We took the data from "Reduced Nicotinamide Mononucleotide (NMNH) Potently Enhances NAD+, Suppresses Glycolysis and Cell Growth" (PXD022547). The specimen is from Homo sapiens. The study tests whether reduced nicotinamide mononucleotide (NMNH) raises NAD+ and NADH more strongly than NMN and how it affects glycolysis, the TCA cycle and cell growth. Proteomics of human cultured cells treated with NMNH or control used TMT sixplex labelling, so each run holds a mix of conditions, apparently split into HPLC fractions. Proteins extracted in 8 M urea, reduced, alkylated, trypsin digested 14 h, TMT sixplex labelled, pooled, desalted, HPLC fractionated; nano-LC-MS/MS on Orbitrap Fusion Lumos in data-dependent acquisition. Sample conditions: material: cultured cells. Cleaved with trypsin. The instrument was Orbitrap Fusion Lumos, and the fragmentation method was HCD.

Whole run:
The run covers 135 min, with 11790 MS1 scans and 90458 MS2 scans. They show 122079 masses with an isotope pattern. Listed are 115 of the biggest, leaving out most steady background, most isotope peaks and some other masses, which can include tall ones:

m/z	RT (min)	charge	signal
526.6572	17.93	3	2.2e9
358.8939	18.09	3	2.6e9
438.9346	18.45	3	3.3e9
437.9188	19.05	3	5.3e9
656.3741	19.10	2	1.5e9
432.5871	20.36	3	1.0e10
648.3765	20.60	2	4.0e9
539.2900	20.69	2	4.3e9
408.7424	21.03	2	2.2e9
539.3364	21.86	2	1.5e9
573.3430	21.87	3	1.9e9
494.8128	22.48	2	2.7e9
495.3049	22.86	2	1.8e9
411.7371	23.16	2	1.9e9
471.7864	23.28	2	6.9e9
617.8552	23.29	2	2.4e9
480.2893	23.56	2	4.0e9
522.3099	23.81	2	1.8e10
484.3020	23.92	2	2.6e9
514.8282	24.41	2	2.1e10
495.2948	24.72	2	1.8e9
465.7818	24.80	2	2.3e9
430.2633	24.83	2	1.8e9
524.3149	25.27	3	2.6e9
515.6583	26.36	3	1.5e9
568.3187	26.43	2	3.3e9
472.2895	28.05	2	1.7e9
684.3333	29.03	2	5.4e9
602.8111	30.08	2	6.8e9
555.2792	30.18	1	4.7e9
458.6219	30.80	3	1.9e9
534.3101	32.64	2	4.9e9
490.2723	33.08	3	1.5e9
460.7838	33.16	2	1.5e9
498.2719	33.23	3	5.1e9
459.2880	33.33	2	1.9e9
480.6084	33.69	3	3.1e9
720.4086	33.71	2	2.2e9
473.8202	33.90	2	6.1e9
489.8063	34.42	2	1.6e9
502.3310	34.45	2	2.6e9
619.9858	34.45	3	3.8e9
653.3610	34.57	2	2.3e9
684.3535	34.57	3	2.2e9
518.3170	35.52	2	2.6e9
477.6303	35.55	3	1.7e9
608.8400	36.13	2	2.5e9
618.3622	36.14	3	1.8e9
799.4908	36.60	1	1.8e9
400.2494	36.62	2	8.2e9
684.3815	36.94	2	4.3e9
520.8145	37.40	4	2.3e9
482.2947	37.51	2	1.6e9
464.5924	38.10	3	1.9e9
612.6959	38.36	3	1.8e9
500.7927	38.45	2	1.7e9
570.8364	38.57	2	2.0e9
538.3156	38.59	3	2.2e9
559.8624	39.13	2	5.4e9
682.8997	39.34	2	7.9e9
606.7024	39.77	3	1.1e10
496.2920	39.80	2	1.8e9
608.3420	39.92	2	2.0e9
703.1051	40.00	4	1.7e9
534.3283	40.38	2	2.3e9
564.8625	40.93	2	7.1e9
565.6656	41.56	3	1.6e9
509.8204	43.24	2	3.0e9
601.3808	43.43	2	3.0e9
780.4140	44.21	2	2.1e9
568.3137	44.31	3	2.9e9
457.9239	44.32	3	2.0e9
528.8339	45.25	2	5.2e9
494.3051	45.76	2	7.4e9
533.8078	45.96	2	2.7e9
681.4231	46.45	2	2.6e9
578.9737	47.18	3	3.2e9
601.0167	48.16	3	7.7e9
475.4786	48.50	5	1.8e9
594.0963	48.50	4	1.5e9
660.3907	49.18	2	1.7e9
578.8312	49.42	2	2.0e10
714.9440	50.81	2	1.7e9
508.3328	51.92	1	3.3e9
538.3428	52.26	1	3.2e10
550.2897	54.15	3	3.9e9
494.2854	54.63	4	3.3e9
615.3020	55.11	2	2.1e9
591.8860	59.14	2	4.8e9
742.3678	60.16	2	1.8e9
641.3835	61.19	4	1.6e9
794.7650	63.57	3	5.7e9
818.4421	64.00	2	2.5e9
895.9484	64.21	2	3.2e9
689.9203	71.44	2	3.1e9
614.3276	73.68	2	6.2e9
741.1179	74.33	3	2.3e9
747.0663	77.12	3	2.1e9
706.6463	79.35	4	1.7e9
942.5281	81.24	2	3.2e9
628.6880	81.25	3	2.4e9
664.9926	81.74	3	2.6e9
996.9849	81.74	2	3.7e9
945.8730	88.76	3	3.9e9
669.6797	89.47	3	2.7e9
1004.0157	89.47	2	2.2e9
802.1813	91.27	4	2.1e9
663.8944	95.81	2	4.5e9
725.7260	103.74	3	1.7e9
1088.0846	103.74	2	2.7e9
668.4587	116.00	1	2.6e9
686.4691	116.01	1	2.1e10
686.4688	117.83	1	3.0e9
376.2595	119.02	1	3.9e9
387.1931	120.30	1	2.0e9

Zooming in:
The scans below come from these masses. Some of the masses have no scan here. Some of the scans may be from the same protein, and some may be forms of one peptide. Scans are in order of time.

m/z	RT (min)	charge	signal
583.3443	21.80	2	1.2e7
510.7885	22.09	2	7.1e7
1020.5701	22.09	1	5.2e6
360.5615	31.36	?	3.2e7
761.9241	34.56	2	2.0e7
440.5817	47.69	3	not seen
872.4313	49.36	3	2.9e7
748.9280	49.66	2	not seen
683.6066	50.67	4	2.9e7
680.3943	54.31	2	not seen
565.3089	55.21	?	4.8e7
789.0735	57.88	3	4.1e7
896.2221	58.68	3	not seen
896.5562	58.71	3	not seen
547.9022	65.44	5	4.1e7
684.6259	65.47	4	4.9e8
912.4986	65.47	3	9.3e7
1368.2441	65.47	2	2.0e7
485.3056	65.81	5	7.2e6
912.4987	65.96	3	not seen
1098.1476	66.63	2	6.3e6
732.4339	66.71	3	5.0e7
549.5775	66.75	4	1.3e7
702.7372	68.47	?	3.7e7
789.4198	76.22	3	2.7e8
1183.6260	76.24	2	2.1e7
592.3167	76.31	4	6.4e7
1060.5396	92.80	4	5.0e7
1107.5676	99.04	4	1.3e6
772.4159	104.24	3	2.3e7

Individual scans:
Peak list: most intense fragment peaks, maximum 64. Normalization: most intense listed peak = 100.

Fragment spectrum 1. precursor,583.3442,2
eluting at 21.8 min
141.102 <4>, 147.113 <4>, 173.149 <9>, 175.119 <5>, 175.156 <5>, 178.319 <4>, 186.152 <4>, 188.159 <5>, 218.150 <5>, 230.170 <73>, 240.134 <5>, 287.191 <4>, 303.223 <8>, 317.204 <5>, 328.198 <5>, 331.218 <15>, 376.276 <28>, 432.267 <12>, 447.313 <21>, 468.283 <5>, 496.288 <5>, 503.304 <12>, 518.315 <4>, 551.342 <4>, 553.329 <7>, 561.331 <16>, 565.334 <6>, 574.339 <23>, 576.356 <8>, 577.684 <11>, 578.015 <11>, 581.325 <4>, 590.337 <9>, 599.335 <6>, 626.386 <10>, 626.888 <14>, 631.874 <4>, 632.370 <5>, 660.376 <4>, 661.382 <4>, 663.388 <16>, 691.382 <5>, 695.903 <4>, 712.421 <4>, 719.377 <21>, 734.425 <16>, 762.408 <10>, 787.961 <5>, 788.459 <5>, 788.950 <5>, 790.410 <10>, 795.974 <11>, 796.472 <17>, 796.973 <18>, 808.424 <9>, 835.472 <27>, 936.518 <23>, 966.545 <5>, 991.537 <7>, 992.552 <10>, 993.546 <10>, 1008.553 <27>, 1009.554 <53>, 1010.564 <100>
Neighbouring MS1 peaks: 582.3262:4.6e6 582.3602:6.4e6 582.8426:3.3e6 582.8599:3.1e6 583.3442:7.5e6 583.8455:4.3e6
Top hit: [TMT6plex]-TTASEAK[TMT6plex] [confident]
Fragment ions: 376.276 y1, 447.313 y2, 576.356 y3, 663.388 y4, 734.425 y5, 835.472 y6, 331.218 b1, 432.267 b2, 503.304 b3, 590.337 b4, 719.377 b5, 790.410 b6, 303.223 a1, 691.382 a5, 574.339 precursor-H2O 2+, 230.170 tag ion

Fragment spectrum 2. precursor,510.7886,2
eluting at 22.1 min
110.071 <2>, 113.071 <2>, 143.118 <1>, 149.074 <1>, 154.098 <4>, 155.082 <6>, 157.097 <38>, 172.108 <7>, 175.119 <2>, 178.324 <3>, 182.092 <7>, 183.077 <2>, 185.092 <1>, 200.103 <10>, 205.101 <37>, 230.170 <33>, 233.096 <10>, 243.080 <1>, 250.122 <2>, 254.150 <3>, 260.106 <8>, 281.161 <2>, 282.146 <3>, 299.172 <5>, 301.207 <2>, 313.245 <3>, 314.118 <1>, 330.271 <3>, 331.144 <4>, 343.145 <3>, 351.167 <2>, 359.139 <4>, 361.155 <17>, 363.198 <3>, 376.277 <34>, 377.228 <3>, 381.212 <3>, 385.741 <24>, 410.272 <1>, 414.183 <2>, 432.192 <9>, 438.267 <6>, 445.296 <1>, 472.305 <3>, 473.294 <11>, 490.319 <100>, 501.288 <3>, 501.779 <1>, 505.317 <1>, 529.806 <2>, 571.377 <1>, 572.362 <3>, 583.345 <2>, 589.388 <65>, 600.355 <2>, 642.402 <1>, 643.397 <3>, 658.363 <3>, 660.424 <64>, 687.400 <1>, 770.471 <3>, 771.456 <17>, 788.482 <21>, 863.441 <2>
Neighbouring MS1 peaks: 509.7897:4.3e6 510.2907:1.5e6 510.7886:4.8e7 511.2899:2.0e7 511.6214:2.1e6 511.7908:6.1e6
Top hit: TMQAVNK[TMT6plex] [confident]
Fragment ions: 376.277 y1, 490.319 y2, 589.388 y3, 660.424 y4, 788.482 y5, 233.096 b2, 361.155 b3, 432.192 b4, 472.305 y2-H2O, 473.294 y2-NH3, 571.377 y3-H2O, 572.362 y3-NH3, 643.397 y4-NH3, 771.456 y5-NH3, 343.145 b3-H2O, 414.183 b4-H2O, 205.101 a2, 172.108 internal-QA-CO, 200.103 internal-QA, 260.106 internal-MQ, 299.172 internal-QAV, 331.144 internal-MQA, 230.170 tag ion

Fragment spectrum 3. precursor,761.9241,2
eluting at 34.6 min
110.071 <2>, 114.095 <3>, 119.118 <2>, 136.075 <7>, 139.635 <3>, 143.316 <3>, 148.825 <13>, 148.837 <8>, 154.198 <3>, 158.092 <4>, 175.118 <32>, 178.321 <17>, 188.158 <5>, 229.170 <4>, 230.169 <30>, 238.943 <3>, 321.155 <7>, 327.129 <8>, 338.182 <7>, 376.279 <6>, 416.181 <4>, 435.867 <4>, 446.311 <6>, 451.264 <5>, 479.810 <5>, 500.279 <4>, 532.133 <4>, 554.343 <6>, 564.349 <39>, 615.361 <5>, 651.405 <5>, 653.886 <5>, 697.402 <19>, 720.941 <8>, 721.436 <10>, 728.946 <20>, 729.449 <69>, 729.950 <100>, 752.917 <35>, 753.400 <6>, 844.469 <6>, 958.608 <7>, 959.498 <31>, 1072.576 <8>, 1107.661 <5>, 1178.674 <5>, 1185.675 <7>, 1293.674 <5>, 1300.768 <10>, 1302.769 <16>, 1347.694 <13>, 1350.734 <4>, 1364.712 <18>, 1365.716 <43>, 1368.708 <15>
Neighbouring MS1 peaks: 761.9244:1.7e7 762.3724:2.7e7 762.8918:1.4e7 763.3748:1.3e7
Top hit: ESQAAK[TMT6plex]DLLYR [confident]
Fragment ions: 175.118 y1, 338.182 y2, 451.264 y3, 564.349 y4, 1107.661 y7, 554.343 y7 2+, 653.886 y9 2+, 697.402 y10 2+, 416.181 b4, 844.469 b6, 959.498 b7, 1072.576 b8, 1185.675 b9, 158.092 y1-NH3, 321.155 y2-NH3, 327.129 b3-H2O, 752.917 precursor-H2O 2+, 753.400 precursor-NH3 2+, 615.361 internal-AAK[TMT6plex]D, 136.075 Y immonium, 230.169 tag ion

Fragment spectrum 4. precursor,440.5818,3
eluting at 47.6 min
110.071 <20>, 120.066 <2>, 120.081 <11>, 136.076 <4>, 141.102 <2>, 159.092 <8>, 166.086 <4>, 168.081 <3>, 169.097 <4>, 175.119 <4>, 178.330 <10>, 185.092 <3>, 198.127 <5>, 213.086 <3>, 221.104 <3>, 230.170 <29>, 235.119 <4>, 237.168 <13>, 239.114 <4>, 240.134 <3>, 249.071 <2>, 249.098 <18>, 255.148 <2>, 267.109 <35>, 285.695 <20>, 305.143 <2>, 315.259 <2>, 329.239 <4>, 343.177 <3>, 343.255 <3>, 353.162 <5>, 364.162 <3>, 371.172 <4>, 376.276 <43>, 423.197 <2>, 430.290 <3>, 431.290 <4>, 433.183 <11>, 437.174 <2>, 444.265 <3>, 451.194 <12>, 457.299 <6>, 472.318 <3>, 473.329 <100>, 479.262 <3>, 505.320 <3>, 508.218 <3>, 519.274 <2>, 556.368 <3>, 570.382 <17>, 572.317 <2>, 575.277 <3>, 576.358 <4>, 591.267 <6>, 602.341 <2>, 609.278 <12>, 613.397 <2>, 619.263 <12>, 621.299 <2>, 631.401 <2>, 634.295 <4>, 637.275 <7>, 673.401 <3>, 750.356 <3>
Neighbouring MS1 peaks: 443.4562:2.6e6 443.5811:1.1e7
Top hit: [Acetyl]-SHPSWLPPK[TMT6plex] [confident]
Fragment ions: 376.276 y1, 473.329 y2, 237.168 y2 2+, 570.382 y3, 285.695 y3 2+, 267.109 b2, 364.162 b3, 451.194 b4, 637.275 b5, 750.356 b6, 249.098 b2-H2O, 433.183 b4-H2O, 619.263 b5-H2O, 239.114 a2, 423.197 a4, 609.278 a5, 185.092 internal-PS, 235.119 internal-HP, 353.162 internal-PSW-H2O, 371.172 internal-PSW, 110.071 H immonium, 159.092 W immonium, 230.170 tag ion

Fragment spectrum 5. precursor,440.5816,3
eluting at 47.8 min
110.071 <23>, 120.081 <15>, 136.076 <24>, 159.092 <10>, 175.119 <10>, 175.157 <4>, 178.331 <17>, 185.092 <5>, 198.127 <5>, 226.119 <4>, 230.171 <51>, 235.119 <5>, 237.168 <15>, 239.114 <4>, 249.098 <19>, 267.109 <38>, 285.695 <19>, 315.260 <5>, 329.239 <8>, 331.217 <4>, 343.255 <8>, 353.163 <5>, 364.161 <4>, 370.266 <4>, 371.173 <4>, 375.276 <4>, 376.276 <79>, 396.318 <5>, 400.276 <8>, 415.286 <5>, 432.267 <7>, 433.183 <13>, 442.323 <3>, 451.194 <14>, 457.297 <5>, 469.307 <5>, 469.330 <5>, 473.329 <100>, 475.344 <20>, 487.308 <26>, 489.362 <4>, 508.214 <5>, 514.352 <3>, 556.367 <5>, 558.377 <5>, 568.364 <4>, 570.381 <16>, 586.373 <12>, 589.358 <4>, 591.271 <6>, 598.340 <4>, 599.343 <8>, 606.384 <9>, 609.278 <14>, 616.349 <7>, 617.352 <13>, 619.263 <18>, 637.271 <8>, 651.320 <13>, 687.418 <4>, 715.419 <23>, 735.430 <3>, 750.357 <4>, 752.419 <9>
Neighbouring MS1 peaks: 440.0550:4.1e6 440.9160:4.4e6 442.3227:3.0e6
The same precursor as scan 4 and at about the same time. Shared peaks include that scan's b4, b5, b6, y1, y2, y2 2+, y3 and y3 2+.
Top hit: [Acetyl]-SHPSWLPPK[TMT6plex] [confident]
Fragment ions: 376.276 y1, 473.329 y2, 237.168 y2 2+, 570.381 y3, 285.695 y3 2+, 267.109 b2, 364.161 b3, 451.194 b4, 637.271 b5, 750.357 b6, 249.098 b2-H2O, 433.183 b4-H2O, 619.263 b5-H2O, 239.114 a2, 609.278 a5, 185.092 internal-PS, 235.119 internal-HP, 353.163 internal-PSW-H2O, 371.173 internal-PSW, 110.071 H immonium, 159.092 W immonium, 230.171 tag ion

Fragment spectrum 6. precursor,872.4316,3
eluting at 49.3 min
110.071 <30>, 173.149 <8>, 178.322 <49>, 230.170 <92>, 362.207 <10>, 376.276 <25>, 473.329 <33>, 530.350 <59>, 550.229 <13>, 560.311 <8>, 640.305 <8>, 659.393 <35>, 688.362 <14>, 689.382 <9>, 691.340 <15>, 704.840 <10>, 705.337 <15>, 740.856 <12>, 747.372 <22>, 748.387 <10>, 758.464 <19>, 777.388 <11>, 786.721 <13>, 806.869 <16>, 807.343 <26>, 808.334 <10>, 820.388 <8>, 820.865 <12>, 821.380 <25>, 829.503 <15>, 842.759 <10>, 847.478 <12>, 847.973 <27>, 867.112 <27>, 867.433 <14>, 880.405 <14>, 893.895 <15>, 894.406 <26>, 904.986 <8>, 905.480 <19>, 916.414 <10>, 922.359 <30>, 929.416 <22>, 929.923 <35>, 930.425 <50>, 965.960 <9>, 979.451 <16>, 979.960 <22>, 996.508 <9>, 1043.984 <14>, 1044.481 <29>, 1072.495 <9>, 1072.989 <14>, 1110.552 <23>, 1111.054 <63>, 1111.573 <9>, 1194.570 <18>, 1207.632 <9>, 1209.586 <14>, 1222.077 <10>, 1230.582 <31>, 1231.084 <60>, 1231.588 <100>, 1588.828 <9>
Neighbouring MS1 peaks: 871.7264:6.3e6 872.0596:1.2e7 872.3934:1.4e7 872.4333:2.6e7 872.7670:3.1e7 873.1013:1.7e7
Top hit: [TMT6plex]-C[Carbamidomethyl]C[Carbamidomethyl]AADDK[TMT6plex]EAC[Carbamidomethyl]FAVEGPK[TMT6plex] [confident]
Fragment ions: 376.276 y1, 473.329 y2, 530.350 y3, 659.393 y4, 758.464 y5, 829.503 y6, 1207.632 y9, 847.478 y11 2+, 904.986 y12 2+, 550.229 b2, 807.343 b5, 922.359 b6, 640.305 b7 2+, 704.840 b8 2+, 893.895 b11 2+, 929.416 b12 2+, 362.207 a1, 230.170 tag ion, 705.337 b8 2+ iso1, 929.923 b12 2+ iso1, 930.425 b12 2+ iso2

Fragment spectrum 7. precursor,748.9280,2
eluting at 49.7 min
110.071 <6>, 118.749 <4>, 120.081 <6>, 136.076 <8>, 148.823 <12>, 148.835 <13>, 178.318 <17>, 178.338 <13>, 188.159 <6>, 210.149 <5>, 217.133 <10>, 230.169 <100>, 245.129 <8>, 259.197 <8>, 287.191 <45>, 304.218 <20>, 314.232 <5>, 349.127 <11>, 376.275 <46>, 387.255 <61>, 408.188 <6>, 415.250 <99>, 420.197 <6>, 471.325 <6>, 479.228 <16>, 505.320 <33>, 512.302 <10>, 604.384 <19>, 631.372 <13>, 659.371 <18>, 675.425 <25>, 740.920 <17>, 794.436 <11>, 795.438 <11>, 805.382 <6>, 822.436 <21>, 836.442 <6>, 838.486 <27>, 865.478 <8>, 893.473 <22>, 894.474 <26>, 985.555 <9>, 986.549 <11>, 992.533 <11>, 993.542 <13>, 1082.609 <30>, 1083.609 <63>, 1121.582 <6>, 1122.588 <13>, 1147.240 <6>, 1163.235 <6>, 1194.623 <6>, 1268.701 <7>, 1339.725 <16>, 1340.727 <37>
Top hit: [TMT6plex]-GQPFYAVEK[TMT6plex] [confident]
Fragment ions: 376.275 y1, 505.320 y2, 604.384 y3, 675.425 y4, 838.486 y5, 985.555 y6, 1082.609 y7, 287.191 b1, 415.250 b2, 512.302 b3, 659.371 b4, 822.436 b5, 893.473 b6, 992.533 b7, 1121.582 b8, 259.197 a1, 387.255 a2, 631.372 a4, 794.436 a5, 865.478 a6, 217.133 internal-PF-CO, 245.129 internal-PF, 408.188 internal-PFY, 479.228 internal-PFYA, 120.081 F immonium, 136.076 Y immonium, 230.169 tag ion, 993.542 b7 iso1

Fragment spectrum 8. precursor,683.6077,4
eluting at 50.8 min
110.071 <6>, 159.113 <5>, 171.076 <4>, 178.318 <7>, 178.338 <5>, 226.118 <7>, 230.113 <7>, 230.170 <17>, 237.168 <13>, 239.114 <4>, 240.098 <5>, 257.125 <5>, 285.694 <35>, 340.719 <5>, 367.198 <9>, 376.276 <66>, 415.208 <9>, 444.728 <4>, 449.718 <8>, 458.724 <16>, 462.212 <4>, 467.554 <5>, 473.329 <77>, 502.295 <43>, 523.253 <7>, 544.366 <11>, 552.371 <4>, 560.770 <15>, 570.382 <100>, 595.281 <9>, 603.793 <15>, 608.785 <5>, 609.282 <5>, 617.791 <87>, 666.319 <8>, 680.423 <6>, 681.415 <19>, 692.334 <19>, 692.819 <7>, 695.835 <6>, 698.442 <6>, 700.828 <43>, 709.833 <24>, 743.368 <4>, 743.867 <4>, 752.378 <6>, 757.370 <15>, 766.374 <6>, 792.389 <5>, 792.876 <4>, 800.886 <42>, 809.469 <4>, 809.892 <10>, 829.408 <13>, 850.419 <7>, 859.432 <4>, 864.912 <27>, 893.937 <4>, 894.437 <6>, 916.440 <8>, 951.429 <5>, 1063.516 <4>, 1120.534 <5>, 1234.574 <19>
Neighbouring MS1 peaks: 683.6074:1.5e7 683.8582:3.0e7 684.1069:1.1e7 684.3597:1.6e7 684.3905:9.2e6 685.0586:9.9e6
Top hit: [TMT6plex]-METTHSFGNPSISVSTQQPPK[TMT6plex] [confident]
Fragment ions: 376.276 y1, 473.329 y2, 237.168 y2 2+, 570.382 y3, 285.694 y3 2+, 698.442 y4, 829.408 b5, 415.208 b5 2+, 916.440 b6, 458.724 b6 2+, 1063.516 b7, 1120.534 b8, 560.770 b8 2+, 1234.574 b9, 617.791 b9 2+, 666.319 b10 2+, 709.833 b11 2+, 766.374 b12 2+, 809.892 b13 2+, 859.432 b14 2+, 552.371 y3-H2O, 681.415 y4-NH3, 809.469 y5-NH3, 449.718 b6-H2O 2+, 523.253 b7-H2O 2+, 608.785 b9-H2O 2+, 609.282 b9-NH3 2+, 700.828 b11-H2O 2+, 757.370 b12-H2O 2+, 800.886 b13-H2O 2+, 850.419 b14-H2O 2+, 893.937 b15-H2O 2+, 894.437 b15-NH3 2+, 226.118 internal-QP, 230.113 internal-TQ, 239.114 internal-TH, 257.125 internal-QQ, 110.071 H immonium, 230.170 tag ion

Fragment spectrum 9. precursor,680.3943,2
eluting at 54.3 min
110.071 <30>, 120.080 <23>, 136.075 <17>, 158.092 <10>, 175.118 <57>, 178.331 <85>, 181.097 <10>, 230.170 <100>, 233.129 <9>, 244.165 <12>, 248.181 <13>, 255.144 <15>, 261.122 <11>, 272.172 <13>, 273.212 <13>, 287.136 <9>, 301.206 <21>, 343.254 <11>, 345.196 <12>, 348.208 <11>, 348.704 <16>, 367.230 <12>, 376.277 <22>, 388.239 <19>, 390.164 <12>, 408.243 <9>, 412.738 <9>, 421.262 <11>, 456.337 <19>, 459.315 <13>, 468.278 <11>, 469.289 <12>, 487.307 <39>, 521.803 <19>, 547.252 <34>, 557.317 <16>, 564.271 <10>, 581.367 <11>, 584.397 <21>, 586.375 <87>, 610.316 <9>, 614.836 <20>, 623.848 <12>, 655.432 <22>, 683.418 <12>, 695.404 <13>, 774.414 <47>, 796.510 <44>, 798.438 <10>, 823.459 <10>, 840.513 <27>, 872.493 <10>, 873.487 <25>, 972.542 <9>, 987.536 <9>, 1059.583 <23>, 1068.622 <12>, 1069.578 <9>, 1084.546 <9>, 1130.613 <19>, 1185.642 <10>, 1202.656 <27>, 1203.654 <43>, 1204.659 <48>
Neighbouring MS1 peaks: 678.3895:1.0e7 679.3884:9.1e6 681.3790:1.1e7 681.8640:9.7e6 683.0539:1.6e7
Top hit: [TMT6plex]-ASVVPLPYER [confident]
Fragment ions: 175.118 y1, 564.271 y4, 774.414 y6, 873.487 y7, 972.542 y8, 1059.583 y9, 301.206 b1, 388.239 b2, 487.307 b3, 586.375 b4, 796.510 b6, 158.092 y1-NH3, 287.136 y2-NH3, 547.252 y4-NH3, 273.212 a1, 459.315 a3, 390.164 internal-PYE, 136.075 Y immonium, 230.170 tag ion

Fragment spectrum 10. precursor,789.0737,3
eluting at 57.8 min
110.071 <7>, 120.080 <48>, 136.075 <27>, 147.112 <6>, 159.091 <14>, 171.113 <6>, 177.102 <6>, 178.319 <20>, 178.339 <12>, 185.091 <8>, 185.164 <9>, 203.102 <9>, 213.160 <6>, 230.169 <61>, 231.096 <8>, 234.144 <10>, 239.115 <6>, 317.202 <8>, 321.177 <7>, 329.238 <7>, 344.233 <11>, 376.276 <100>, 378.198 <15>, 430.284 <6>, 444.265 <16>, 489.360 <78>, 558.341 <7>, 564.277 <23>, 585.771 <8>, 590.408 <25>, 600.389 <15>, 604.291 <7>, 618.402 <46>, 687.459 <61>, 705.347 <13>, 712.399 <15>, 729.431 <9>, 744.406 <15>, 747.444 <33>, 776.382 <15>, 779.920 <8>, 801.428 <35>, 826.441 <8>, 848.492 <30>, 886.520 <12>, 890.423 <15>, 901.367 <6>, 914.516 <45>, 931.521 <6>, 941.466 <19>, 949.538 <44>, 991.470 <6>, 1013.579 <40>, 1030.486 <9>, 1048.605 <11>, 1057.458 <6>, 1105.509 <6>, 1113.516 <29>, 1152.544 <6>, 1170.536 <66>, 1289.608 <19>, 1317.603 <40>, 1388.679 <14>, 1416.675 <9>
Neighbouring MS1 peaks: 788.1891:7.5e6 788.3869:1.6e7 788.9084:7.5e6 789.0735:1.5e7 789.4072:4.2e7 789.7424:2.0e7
Top hit: IVDRIDNDGDGFVTTEELK[TMT6plex] [confident]
Fragment ions: 376.276 y1, 489.360 y2, 618.402 y3, 747.444 y4, 848.492 y5, 949.538 y6, 1048.605 y7, 213.160 b2, 712.399 b6, 826.441 b7, 941.466 b8, 1113.516 b10, 1170.536 b11, 585.771 b11 2+, 1317.603 b12, 1416.675 b13, 600.389 y3-H2O, 729.431 y4-H2O, 931.521 y6-H2O, 185.164 a2, 1289.608 a12, 1388.679 a13, 185.091 internal-TT-H2O, 203.102 internal-TT, 231.096 internal-TE, 120.080 F immonium, 230.169 tag ion

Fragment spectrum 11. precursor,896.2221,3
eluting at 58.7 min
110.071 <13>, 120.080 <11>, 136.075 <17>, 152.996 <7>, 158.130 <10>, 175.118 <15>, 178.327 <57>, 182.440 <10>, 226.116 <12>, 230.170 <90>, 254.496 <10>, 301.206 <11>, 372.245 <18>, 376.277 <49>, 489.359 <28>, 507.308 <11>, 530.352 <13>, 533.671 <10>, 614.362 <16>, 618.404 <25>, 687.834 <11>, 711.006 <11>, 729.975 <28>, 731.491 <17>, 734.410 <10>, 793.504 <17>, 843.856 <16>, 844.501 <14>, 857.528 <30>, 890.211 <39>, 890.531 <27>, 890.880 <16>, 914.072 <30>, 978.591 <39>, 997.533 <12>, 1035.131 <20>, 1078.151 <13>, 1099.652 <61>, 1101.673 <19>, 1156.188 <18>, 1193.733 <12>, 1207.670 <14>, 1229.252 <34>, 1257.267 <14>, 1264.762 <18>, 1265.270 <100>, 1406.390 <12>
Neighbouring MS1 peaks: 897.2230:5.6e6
Top hit: [TMT6plex]-AALEK[TMT6plex]QEK[TMT6plex]QLELEIK[TMT6plex] [confident]
Fragment ions: 376.277 y1, 489.359 y2, 618.404 y3, 731.491 y4, 1101.673 y7, 729.975 y8 2+, 1193.733 y14 2+, 301.206 b1, 372.245 b2, 614.362 b4, 793.504 b8 2+, 857.528 b9 2+, 914.072 b10 2+, 978.591 b11 2+, 1035.131 b12 2+, 1099.652 b13 2+, 1156.188 b14 2+, 890.211 precursor-H2O 3+, 230.170 tag ion

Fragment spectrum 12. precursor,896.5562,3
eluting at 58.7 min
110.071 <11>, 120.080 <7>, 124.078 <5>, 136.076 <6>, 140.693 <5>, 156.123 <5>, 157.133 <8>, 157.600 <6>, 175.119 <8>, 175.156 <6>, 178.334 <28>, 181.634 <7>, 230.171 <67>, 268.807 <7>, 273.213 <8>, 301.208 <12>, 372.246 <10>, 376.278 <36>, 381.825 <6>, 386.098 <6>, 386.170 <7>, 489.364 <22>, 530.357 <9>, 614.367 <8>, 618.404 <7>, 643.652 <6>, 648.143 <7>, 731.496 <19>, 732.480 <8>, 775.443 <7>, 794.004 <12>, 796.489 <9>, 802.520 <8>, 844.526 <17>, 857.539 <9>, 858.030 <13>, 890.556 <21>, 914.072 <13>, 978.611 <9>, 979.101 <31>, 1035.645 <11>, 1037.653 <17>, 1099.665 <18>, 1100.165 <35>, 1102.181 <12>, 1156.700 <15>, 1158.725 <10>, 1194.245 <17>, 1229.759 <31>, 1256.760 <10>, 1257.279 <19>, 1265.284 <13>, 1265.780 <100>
Top hit: [TMT6plex]-AALEK[TMT6plex]QEK[TMT6plex]QLELEIK[TMT6plex] via the M+1 peak [confident]
Fragment ions: 376.278 y1, 489.364 y2, 618.404 y3, 731.496 y4, 301.208 b1, 372.246 b2, 614.367 b4, 857.539 b9 2+, 914.072 b10 2+, 978.611 b11 2+, 1099.665 b13 2+, 273.213 a1, 890.556 precursor-NH3 3+, 230.171 tag ion, 1100.165 b13 2+ iso1

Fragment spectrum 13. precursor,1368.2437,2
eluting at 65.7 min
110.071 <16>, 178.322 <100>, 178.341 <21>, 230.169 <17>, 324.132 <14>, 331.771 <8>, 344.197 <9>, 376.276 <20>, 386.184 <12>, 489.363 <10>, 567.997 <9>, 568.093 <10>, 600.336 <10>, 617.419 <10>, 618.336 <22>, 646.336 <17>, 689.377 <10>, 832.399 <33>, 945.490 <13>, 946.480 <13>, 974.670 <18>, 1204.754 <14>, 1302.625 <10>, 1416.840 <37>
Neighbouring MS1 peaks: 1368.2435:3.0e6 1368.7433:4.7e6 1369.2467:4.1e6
Top hit: LFTFHADIC[Carbamidomethyl]TLPDTEK[TMT6plex]QIK[TMT6plex] [confident]
Fragment ions: 376.276 y1, 489.363 y2, 617.419 y3, 974.670 y4, 1204.754 y6, 1416.840 y8, 646.336 b5, 832.399 b7, 945.490 b8, 344.197 b3-H2O, 618.336 a5, 324.132 internal-HAD, 386.184 internal-TFH, 110.071 H immonium, 230.169 tag ion

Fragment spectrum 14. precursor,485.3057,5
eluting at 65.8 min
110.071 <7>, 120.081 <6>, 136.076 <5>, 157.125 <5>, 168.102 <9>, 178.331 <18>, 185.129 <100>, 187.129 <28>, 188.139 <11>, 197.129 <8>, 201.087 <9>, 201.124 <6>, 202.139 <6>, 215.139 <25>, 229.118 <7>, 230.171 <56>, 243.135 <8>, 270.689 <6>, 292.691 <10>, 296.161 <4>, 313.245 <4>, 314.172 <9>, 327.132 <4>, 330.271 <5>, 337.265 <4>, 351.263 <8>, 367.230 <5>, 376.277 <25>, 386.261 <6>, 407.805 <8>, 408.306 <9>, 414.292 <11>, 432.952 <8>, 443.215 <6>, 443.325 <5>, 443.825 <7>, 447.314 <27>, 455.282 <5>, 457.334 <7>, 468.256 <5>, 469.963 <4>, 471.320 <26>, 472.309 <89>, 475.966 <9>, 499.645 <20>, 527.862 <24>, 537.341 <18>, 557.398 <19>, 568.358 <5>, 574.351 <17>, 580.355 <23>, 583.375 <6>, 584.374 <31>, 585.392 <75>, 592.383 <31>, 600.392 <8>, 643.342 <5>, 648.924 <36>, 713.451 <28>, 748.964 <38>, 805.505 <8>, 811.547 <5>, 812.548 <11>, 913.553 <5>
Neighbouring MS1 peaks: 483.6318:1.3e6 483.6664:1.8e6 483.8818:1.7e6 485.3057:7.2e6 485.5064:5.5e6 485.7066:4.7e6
Top hit: K[TMT6plex]NLVELAELELK[TMT6plex]HAK[TMT6plex] [confident]
Fragment ions: 376.277 y1, 447.314 y2, 584.374 y3, 292.691 y3 2+, 471.320 y4 2+, 527.862 y5 2+, 592.383 y6 2+, 648.924 y7 2+, 432.952 y7 3+, 713.451 y8 2+, 475.966 y8 3+, 748.964 y9 2+, 499.645 y9 3+, 805.505 y10 2+, 537.341 y10 3+, 580.355 y11 3+, 472.309 b2, 585.392 b3, 583.375 y6-H2O 2+, 455.282 b2-NH3, 330.271 a1, 557.398 a3, 185.129 internal-LA, 201.087 internal-AE, 201.124 internal-VE-CO, 215.139 internal-EL-CO, 229.118 internal-VE, 243.135 internal-EL, 296.161 internal-ELA-H2O, 314.172 internal-ELA, 443.215 internal-ELAE, 600.392 internal-ELK[TMT6plex], 110.071 H immonium, 230.171 tag ion

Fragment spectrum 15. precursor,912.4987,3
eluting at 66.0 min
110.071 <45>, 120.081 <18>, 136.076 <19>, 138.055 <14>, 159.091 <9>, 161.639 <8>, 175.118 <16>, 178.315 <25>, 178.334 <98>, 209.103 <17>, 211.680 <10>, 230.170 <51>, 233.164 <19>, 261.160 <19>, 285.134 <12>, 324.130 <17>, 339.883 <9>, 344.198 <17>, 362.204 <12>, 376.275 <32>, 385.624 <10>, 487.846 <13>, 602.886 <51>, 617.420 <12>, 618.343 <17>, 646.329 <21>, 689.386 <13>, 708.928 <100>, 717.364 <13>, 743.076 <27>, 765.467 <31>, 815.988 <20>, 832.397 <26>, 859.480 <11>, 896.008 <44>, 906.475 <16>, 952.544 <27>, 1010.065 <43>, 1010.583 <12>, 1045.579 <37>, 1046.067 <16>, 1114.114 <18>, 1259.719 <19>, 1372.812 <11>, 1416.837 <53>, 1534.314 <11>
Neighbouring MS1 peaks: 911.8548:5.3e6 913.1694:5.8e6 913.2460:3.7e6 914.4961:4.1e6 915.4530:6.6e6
The same neutral mass as scan 13, at another charge and at about the same time. The peaks in common include scan 13's b5, b7, y1, y3 and y8.
Top hit: LFTFHADIC[Carbamidomethyl]TLPDTEK[TMT6plex]QIK[TMT6plex] [confident]
Fragment ions: 376.275 y1, 617.420 y3, 487.846 y4 2+, 602.886 y6 2+, 1416.837 y8, 708.928 y8 2+, 765.467 y9 2+, 815.988 y10 2+, 896.008 y11 2+, 952.544 y12 2+, 1010.065 y13 2+, 1045.579 y14 2+, 1114.114 y15 2+, 261.160 b2, 362.204 b3, 646.329 b5, 717.364 b6, 832.397 b7, 344.198 b3-H2O, 233.164 a2, 618.343 a5, 209.103 internal-HA, 285.134 internal-FH, 324.130 internal-HAD, 110.071 H immonium, 120.081 F immonium, 230.170 tag ion

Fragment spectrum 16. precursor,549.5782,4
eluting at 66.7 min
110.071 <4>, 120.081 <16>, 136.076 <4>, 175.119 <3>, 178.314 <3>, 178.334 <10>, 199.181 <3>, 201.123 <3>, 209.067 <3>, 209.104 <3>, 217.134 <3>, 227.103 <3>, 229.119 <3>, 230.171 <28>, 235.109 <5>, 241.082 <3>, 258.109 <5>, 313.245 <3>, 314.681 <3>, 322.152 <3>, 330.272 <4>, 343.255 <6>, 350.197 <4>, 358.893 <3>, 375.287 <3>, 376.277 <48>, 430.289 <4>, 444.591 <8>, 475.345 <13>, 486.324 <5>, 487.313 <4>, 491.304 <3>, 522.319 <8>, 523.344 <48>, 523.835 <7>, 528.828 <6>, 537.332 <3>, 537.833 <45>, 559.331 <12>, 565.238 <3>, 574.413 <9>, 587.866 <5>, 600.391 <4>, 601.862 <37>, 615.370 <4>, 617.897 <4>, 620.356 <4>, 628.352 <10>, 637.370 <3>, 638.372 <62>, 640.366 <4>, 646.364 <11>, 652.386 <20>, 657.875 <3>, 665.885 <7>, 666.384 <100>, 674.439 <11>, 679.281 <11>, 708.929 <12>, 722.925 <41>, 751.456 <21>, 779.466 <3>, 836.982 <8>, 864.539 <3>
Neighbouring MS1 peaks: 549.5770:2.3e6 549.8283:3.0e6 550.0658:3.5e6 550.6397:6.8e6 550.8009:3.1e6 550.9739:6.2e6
Top hit: [TMT6plex]-ISESAK[TMT6plex]QELIDFK[TMT6plex] [confident]
Fragment ions: 376.277 y1, 523.344 y2, 638.372 y3, 751.456 y4, 864.539 y5, 343.255 b1, 430.289 b2, 559.331 b3, 646.364 b4, 537.833 b6 2+, 601.862 b7 2+, 666.384 b8 2+, 722.925 b9 2+, 779.466 b10 2+, 836.982 b11 2+, 620.356 y3-H2O, 628.352 b4-H2O, 528.828 b6-H2O 2+, 657.875 b8-NH3 2+, 201.123 internal-ID-CO, 229.119 internal-ID, 258.109 internal-QE, 486.324 internal-K[TMT6plex]Q, 615.370 internal-K[TMT6plex]QE, 120.081 F immonium, 230.171 tag ion

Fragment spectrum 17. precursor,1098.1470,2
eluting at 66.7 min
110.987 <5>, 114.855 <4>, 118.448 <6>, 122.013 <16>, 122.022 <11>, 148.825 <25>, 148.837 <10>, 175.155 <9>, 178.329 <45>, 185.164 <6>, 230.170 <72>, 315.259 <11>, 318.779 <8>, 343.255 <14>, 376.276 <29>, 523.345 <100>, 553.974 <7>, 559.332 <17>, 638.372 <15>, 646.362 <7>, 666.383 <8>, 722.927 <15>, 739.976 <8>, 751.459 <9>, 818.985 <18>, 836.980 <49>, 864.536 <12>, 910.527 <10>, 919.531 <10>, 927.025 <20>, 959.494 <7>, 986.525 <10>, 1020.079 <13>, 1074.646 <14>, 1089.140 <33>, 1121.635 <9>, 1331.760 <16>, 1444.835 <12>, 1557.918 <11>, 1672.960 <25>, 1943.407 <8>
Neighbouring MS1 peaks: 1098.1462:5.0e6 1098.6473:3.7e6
Same neutral mass as scan 16, in a different charge state and at about the same time. Recurring here: that scan's b8 2+, b9 2+, b11 2+, y1, y2, y3, y4 and y5.
Top hit: [TMT6plex]-ISESAK[TMT6plex]QELIDFK[TMT6plex] [confident]
Fragment ions: 376.276 y1, 523.345 y2, 638.372 y3, 751.459 y4, 864.536 y5, 1121.635 y7, 818.985 y10 2+, 927.025 y12 2+, 343.255 b1, 559.332 b3, 646.362 b4, 1074.646 b6, 1331.760 b8, 666.383 b8 2+, 1444.835 b9, 722.927 b9 2+, 1557.918 b10, 1672.960 b11, 836.980 b11 2+, 910.527 b12 2+, 315.259 a1, 1089.140 precursor-H2O 2+, 230.170 tag ion

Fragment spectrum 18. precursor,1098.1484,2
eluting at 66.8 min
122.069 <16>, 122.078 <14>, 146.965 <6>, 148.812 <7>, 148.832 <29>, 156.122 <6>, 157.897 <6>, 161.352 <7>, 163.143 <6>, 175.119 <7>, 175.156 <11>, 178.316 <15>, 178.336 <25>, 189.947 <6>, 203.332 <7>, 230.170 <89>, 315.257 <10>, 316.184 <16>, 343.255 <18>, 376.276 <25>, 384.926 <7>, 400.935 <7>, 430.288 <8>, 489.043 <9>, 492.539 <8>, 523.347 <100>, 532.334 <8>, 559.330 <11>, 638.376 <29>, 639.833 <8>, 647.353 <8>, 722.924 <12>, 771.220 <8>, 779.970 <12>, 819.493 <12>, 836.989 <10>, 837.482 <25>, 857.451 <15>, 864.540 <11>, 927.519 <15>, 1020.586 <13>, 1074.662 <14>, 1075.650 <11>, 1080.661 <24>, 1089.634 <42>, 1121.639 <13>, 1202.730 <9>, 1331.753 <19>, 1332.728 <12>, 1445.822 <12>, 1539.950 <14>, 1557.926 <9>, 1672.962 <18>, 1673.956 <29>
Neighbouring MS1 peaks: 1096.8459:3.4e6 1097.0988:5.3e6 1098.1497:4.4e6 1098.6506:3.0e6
Same neutral mass as scan 16, at another charge and at about the same time. Recurring here: that scan's b2, b3, b9 2+, b11 2+, y1, y2, y3 and y5.
Top hit: [TMT6plex]-ISESAK[TMT6plex]QELIDFK[TMT6plex] [confident]
Fragment ions: 376.276 y1, 523.347 y2, 638.376 y3, 864.540 y5, 1121.639 y7, 343.255 b1, 430.288 b2, 559.330 b3, 1074.662 b6, 1202.730 b7, 1331.753 b8, 722.924 b9 2+, 1557.926 b10, 1672.962 b11, 836.989 b11 2+, 315.257 a1, 1089.634 precursor-NH3 2+, 230.170 tag ion, 1673.956 b11 iso1

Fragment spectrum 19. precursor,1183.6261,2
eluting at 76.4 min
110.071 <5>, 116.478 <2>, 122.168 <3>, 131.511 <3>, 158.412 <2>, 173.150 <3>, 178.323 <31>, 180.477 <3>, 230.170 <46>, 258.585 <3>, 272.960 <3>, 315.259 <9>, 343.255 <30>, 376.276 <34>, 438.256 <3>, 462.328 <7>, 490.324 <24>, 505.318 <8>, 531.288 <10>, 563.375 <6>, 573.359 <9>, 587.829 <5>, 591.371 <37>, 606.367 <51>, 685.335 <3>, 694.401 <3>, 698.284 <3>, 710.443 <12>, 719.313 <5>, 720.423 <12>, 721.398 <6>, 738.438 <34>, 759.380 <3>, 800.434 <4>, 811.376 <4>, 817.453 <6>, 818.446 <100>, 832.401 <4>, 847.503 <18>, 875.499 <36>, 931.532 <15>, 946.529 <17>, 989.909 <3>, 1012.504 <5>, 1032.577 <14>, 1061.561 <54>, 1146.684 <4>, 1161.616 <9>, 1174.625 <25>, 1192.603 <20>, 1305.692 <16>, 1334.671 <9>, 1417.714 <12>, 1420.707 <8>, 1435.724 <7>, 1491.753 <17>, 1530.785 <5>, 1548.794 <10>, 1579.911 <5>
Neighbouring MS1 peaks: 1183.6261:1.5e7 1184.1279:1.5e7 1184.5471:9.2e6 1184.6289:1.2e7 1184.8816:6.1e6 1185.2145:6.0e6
Top hit: [TMT6plex]-LFTFHADIC[Carbamidomethyl]TLPDTEK[TMT6plex] [confident]
Fragment ions: 376.276 y1, 505.318 y2, 606.367 y3, 721.398 y4, 818.446 y5, 931.532 y6, 1032.577 y7, 1192.603 y8, 1305.692 y9, 1420.707 y10, 1491.753 y11, 1012.504 y15 2+, 343.255 b1, 490.324 b2, 591.371 b3, 738.438 b4, 875.499 b5, 946.529 b6, 1061.561 b7, 587.829 b8 2+, 1334.671 b9, 1435.724 b10, 1548.794 b11, 800.434 y5-H2O, 573.359 b3-H2O, 720.423 b4-H2O, 1417.714 b10-H2O, 1530.785 b11-H2O, 315.259 a1, 462.328 a2, 563.375 a3, 710.443 a4, 847.503 a5, 110.071 H immonium, 230.170 tag ion

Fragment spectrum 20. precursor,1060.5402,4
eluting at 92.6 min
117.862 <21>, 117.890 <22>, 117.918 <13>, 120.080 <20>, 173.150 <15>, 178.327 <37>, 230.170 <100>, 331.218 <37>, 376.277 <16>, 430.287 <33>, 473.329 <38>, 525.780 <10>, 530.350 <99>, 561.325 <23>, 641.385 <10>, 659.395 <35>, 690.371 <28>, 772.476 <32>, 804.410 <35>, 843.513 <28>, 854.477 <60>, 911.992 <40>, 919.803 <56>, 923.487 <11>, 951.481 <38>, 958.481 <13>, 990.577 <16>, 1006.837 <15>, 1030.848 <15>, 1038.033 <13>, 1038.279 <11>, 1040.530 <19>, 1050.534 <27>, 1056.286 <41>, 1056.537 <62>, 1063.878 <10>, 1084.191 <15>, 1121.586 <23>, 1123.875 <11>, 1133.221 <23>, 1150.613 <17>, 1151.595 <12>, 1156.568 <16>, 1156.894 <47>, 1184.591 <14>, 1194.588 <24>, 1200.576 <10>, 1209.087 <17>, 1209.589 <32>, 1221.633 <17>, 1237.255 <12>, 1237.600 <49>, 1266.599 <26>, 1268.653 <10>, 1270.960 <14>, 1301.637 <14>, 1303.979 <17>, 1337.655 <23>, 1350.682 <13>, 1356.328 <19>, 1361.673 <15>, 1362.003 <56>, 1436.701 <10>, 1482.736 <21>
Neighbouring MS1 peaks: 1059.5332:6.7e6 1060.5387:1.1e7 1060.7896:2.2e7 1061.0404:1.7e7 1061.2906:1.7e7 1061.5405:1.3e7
Top hit: no reliable match

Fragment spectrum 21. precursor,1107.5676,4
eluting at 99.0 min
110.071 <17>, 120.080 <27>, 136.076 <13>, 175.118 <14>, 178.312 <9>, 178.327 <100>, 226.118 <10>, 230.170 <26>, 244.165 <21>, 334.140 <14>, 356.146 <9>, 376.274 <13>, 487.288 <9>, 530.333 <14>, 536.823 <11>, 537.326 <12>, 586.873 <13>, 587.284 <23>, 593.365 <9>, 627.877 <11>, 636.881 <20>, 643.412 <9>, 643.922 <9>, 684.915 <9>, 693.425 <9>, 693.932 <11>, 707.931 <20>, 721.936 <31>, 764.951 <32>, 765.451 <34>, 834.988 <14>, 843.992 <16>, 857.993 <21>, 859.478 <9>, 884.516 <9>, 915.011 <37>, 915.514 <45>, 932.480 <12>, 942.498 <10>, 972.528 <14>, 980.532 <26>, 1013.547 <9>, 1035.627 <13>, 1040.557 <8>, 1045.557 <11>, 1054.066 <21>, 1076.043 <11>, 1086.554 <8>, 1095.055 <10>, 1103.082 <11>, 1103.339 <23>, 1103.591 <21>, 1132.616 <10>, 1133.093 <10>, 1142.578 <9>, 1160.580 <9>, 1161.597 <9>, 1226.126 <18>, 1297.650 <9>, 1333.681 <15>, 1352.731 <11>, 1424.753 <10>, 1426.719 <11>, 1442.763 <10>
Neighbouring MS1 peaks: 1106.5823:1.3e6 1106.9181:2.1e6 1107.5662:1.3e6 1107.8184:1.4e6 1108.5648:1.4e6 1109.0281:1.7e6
Top hit: [TMT6plex]-LTK[TMT6plex]EEILENWNMFVGSQATNYGEDLTK[TMT6plex]NHDEL via the M+1 peak [probable]
Fragment ions: 1160.580 y19 2+, 530.333 b5 2+, 586.873 b6 2+, 643.412 b7 2+, 707.931 b8 2+, 764.951 b9 2+, 857.993 b10 2+, 915.011 b11 2+, 980.532 b12 2+, 1054.066 b13 2+, 1103.591 b14 2+, 1045.557 b13-NH3 2+, 110.071 H immonium, 120.080 F immonium, 136.076 Y immonium, 230.170 tag ion, 765.451 b9 2+ iso1, 915.514 b11 2+ iso1

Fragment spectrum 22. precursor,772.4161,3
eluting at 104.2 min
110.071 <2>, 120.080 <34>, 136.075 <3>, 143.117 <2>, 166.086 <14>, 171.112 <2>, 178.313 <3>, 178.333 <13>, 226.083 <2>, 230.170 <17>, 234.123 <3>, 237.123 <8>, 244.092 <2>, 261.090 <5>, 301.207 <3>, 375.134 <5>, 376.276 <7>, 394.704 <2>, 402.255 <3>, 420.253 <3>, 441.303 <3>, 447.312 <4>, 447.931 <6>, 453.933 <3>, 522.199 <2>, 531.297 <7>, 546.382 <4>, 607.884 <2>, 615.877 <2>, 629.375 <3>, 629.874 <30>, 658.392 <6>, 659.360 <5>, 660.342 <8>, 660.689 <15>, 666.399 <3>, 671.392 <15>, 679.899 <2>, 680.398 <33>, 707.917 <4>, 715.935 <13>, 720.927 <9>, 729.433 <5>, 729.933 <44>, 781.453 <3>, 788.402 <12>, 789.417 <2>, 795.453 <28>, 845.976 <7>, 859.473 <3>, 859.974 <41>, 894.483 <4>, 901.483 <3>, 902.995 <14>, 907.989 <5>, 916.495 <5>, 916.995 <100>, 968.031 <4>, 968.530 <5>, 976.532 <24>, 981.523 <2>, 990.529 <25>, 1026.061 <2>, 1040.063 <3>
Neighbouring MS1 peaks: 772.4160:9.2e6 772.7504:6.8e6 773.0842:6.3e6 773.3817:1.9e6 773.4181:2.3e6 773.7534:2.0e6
Top hit: [TMT6plex]-ATEEQLK[TMT6plex]TVMENFVAF [confident]
Fragment ions: 166.086 y1, 237.123 y2, 301.207 b1, 402.255 b2, 531.297 b3, 660.342 b4, 788.402 b5, 901.483 b6, 629.874 b7 2+, 680.398 b8 2+, 729.933 b9 2+, 795.453 b10 2+, 859.974 b11 2+, 916.995 b12 2+, 990.529 b13 2+, 1040.063 b14 2+, 671.392 b8-H2O 2+, 720.927 b9-H2O 2+, 907.989 b12-H2O 2+, 981.523 b13-H2O 2+, 143.117 internal-VA-CO, 171.112 internal-VA, 226.083 internal-EN-H2O, 244.092 internal-EN, 261.090 internal-ME, 375.134 internal-MEN, 522.199 internal-MENF, 120.080 F immonium, 230.170 tag ion

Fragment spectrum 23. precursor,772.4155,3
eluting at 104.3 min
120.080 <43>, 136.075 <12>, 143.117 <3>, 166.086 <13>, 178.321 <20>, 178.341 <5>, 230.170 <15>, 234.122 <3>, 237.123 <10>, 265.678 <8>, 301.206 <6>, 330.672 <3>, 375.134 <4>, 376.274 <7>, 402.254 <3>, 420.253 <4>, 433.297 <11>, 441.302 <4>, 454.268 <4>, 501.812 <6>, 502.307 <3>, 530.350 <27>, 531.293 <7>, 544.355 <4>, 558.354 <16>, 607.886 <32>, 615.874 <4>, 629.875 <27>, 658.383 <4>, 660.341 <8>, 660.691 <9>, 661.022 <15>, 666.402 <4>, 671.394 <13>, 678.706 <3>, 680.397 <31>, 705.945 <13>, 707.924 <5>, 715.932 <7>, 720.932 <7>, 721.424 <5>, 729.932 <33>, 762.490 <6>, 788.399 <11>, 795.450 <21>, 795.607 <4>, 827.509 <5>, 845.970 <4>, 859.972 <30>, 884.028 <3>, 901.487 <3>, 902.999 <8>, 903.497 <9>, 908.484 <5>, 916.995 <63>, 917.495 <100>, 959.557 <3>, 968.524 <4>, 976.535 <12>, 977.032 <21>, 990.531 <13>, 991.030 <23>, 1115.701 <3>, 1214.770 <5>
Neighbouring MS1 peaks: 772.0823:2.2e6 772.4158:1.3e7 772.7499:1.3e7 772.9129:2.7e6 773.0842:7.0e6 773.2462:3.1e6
The same precursor as scan 22 and at about the same time. Recurring here: scan 22's b8 2+, b9 2+, b10 2+, b11 2+, b12 2+, b13 2+, y1 and y2.
Top hit: [TMT6plex]-ATEEQLK[TMT6plex]TVMENFVAF [confident]
Fragment ions: 166.086 y1, 237.123 y2, 301.206 b1, 402.254 b2, 531.293 b3, 660.341 b4, 788.399 b5, 901.487 b6, 629.875 b7 2+, 680.397 b8 2+, 729.932 b9 2+, 795.450 b10 2+, 859.972 b11 2+, 916.995 b12 2+, 990.531 b13 2+, 671.394 b8-H2O 2+, 720.932 b9-H2O 2+, 721.424 b9-NH3 2+, 908.484 b12-NH3 2+, 375.134 internal-MEN, 120.080 F immonium, 230.170 tag ion, 917.495 b12 2+ iso1, 991.030 b13 2+ iso1

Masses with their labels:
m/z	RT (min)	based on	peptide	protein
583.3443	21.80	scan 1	[TMT6plex]-TTASEAK[TMT6plex]	WNK1
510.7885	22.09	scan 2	TMQAVNK[TMT6plex]	CHMP2B
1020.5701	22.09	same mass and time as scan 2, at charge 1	TMQAVNK[TMT6plex]	CHMP2B
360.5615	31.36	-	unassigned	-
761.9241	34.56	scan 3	ESQAAK[TMT6plex]DLLYR	SNX6
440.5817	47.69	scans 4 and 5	[Acetyl]-SHPSWLPPK[TMT6plex]	LPP
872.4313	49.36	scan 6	[TMT6plex]-C[Carbamidomethyl]C[Carbamidomethyl]AADDK[TMT6plex]EAC[Carbamidomethyl]FAVEGPK[TMT6plex]	ALB of Bos taurus, a contaminant
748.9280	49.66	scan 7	[TMT6plex]-GQPFYAVEK[TMT6plex]	LPP
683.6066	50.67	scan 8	[TMT6plex]-METTHSFGNPSISVSTQQPPK[TMT6plex]	LPP
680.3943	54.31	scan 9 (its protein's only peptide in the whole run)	[TMT6plex]-ASVVPLPYER	GTF2IRD1 (rests on one peptide)
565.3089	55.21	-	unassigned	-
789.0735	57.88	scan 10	IVDRIDNDGDGFVTTEELK[TMT6plex]	RCN1
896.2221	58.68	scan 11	[TMT6plex]-AALEK[TMT6plex]QEK[TMT6plex]QLELEIK[TMT6plex]	CHMP2B
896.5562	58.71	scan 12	[TMT6plex]-AALEK[TMT6plex]QEK[TMT6plex]QLELEIK[TMT6plex] via the M+1 peak	CHMP2B
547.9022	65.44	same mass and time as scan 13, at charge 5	LFTFHADIC[Carbamidomethyl]TLPDTEK[TMT6plex]QIK[TMT6plex]	ALB of Bos taurus, a contaminant
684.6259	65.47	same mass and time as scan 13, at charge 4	LFTFHADIC[Carbamidomethyl]TLPDTEK[TMT6plex]QIK[TMT6plex]	ALB of Bos taurus, a contaminant
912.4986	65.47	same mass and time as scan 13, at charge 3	LFTFHADIC[Carbamidomethyl]TLPDTEK[TMT6plex]QIK[TMT6plex]	ALB of Bos taurus, a contaminant
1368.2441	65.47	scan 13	LFTFHADIC[Carbamidomethyl]TLPDTEK[TMT6plex]QIK[TMT6plex]	ALB of Bos taurus, a contaminant
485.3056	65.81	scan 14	K[TMT6plex]NLVELAELELK[TMT6plex]HAK[TMT6plex]	SNX6
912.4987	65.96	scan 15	LFTFHADIC[Carbamidomethyl]TLPDTEK[TMT6plex]QIK[TMT6plex]	ALB of Bos taurus, a contaminant
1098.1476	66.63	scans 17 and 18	[TMT6plex]-ISESAK[TMT6plex]QELIDFK[TMT6plex]	SNX6
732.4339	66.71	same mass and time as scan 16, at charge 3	[TMT6plex]-ISESAK[TMT6plex]QELIDFK[TMT6plex]	SNX6
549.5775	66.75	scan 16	[TMT6plex]-ISESAK[TMT6plex]QELIDFK[TMT6plex]	SNX6
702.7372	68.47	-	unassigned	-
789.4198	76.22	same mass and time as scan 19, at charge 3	[TMT6plex]-LFTFHADIC[Carbamidomethyl]TLPDTEK[TMT6plex]	ALB of Bos taurus, a contaminant
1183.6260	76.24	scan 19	[TMT6plex]-LFTFHADIC[Carbamidomethyl]TLPDTEK[TMT6plex]	ALB of Bos taurus, a contaminant
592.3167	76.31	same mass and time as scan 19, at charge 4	[TMT6plex]-LFTFHADIC[Carbamidomethyl]TLPDTEK[TMT6plex]	ALB of Bos taurus, a contaminant
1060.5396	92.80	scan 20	unassigned	-
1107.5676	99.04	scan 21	[TMT6plex]-LTK[TMT6plex]EEILENWNMFVGSQATNYGEDLTK[TMT6plex]NHDEL via the M+1 peak	RCN1
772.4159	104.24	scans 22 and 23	[TMT6plex]-ATEEQLK[TMT6plex]TVMENFVAF	ALB of Bos taurus, a contaminant

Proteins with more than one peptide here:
- Scans 2, 11 and 12: 2 peptides of Charged multivesicular body protein 2b (CHMP2B, Q9UQN3). These scans cover residues 33-47 and 108-114 of its 213 residues.
- Scans 3, 14, 16, 17 and 18: 3 peptides of Sorting nexin-6 (SNX6, Q9UNH7). These scans cover residues 302-312, 354-366 and 375-389 of its 406 residues.
- Scans 4, 5, 7 and 8: 3 peptides of Lipoma-preferred partner (LPP, Q93052). These scans cover residues 2-10, 23-43 and 453-461 of its 612 residues.
- Scans 6, 13, 15, 19, 22 and 23: 4 peptides of Albumin (ALB, P02769, Bos taurus), a common contaminant. These scans cover residues 529-547, 562-577 and 581-597 of its 607 residues.
- Scans 10 and 21: 2 peptides of Reticulocalbin-1 (RCN1, Q15293). These scans cover residues 87-105 and 300-331 of its 331 residues.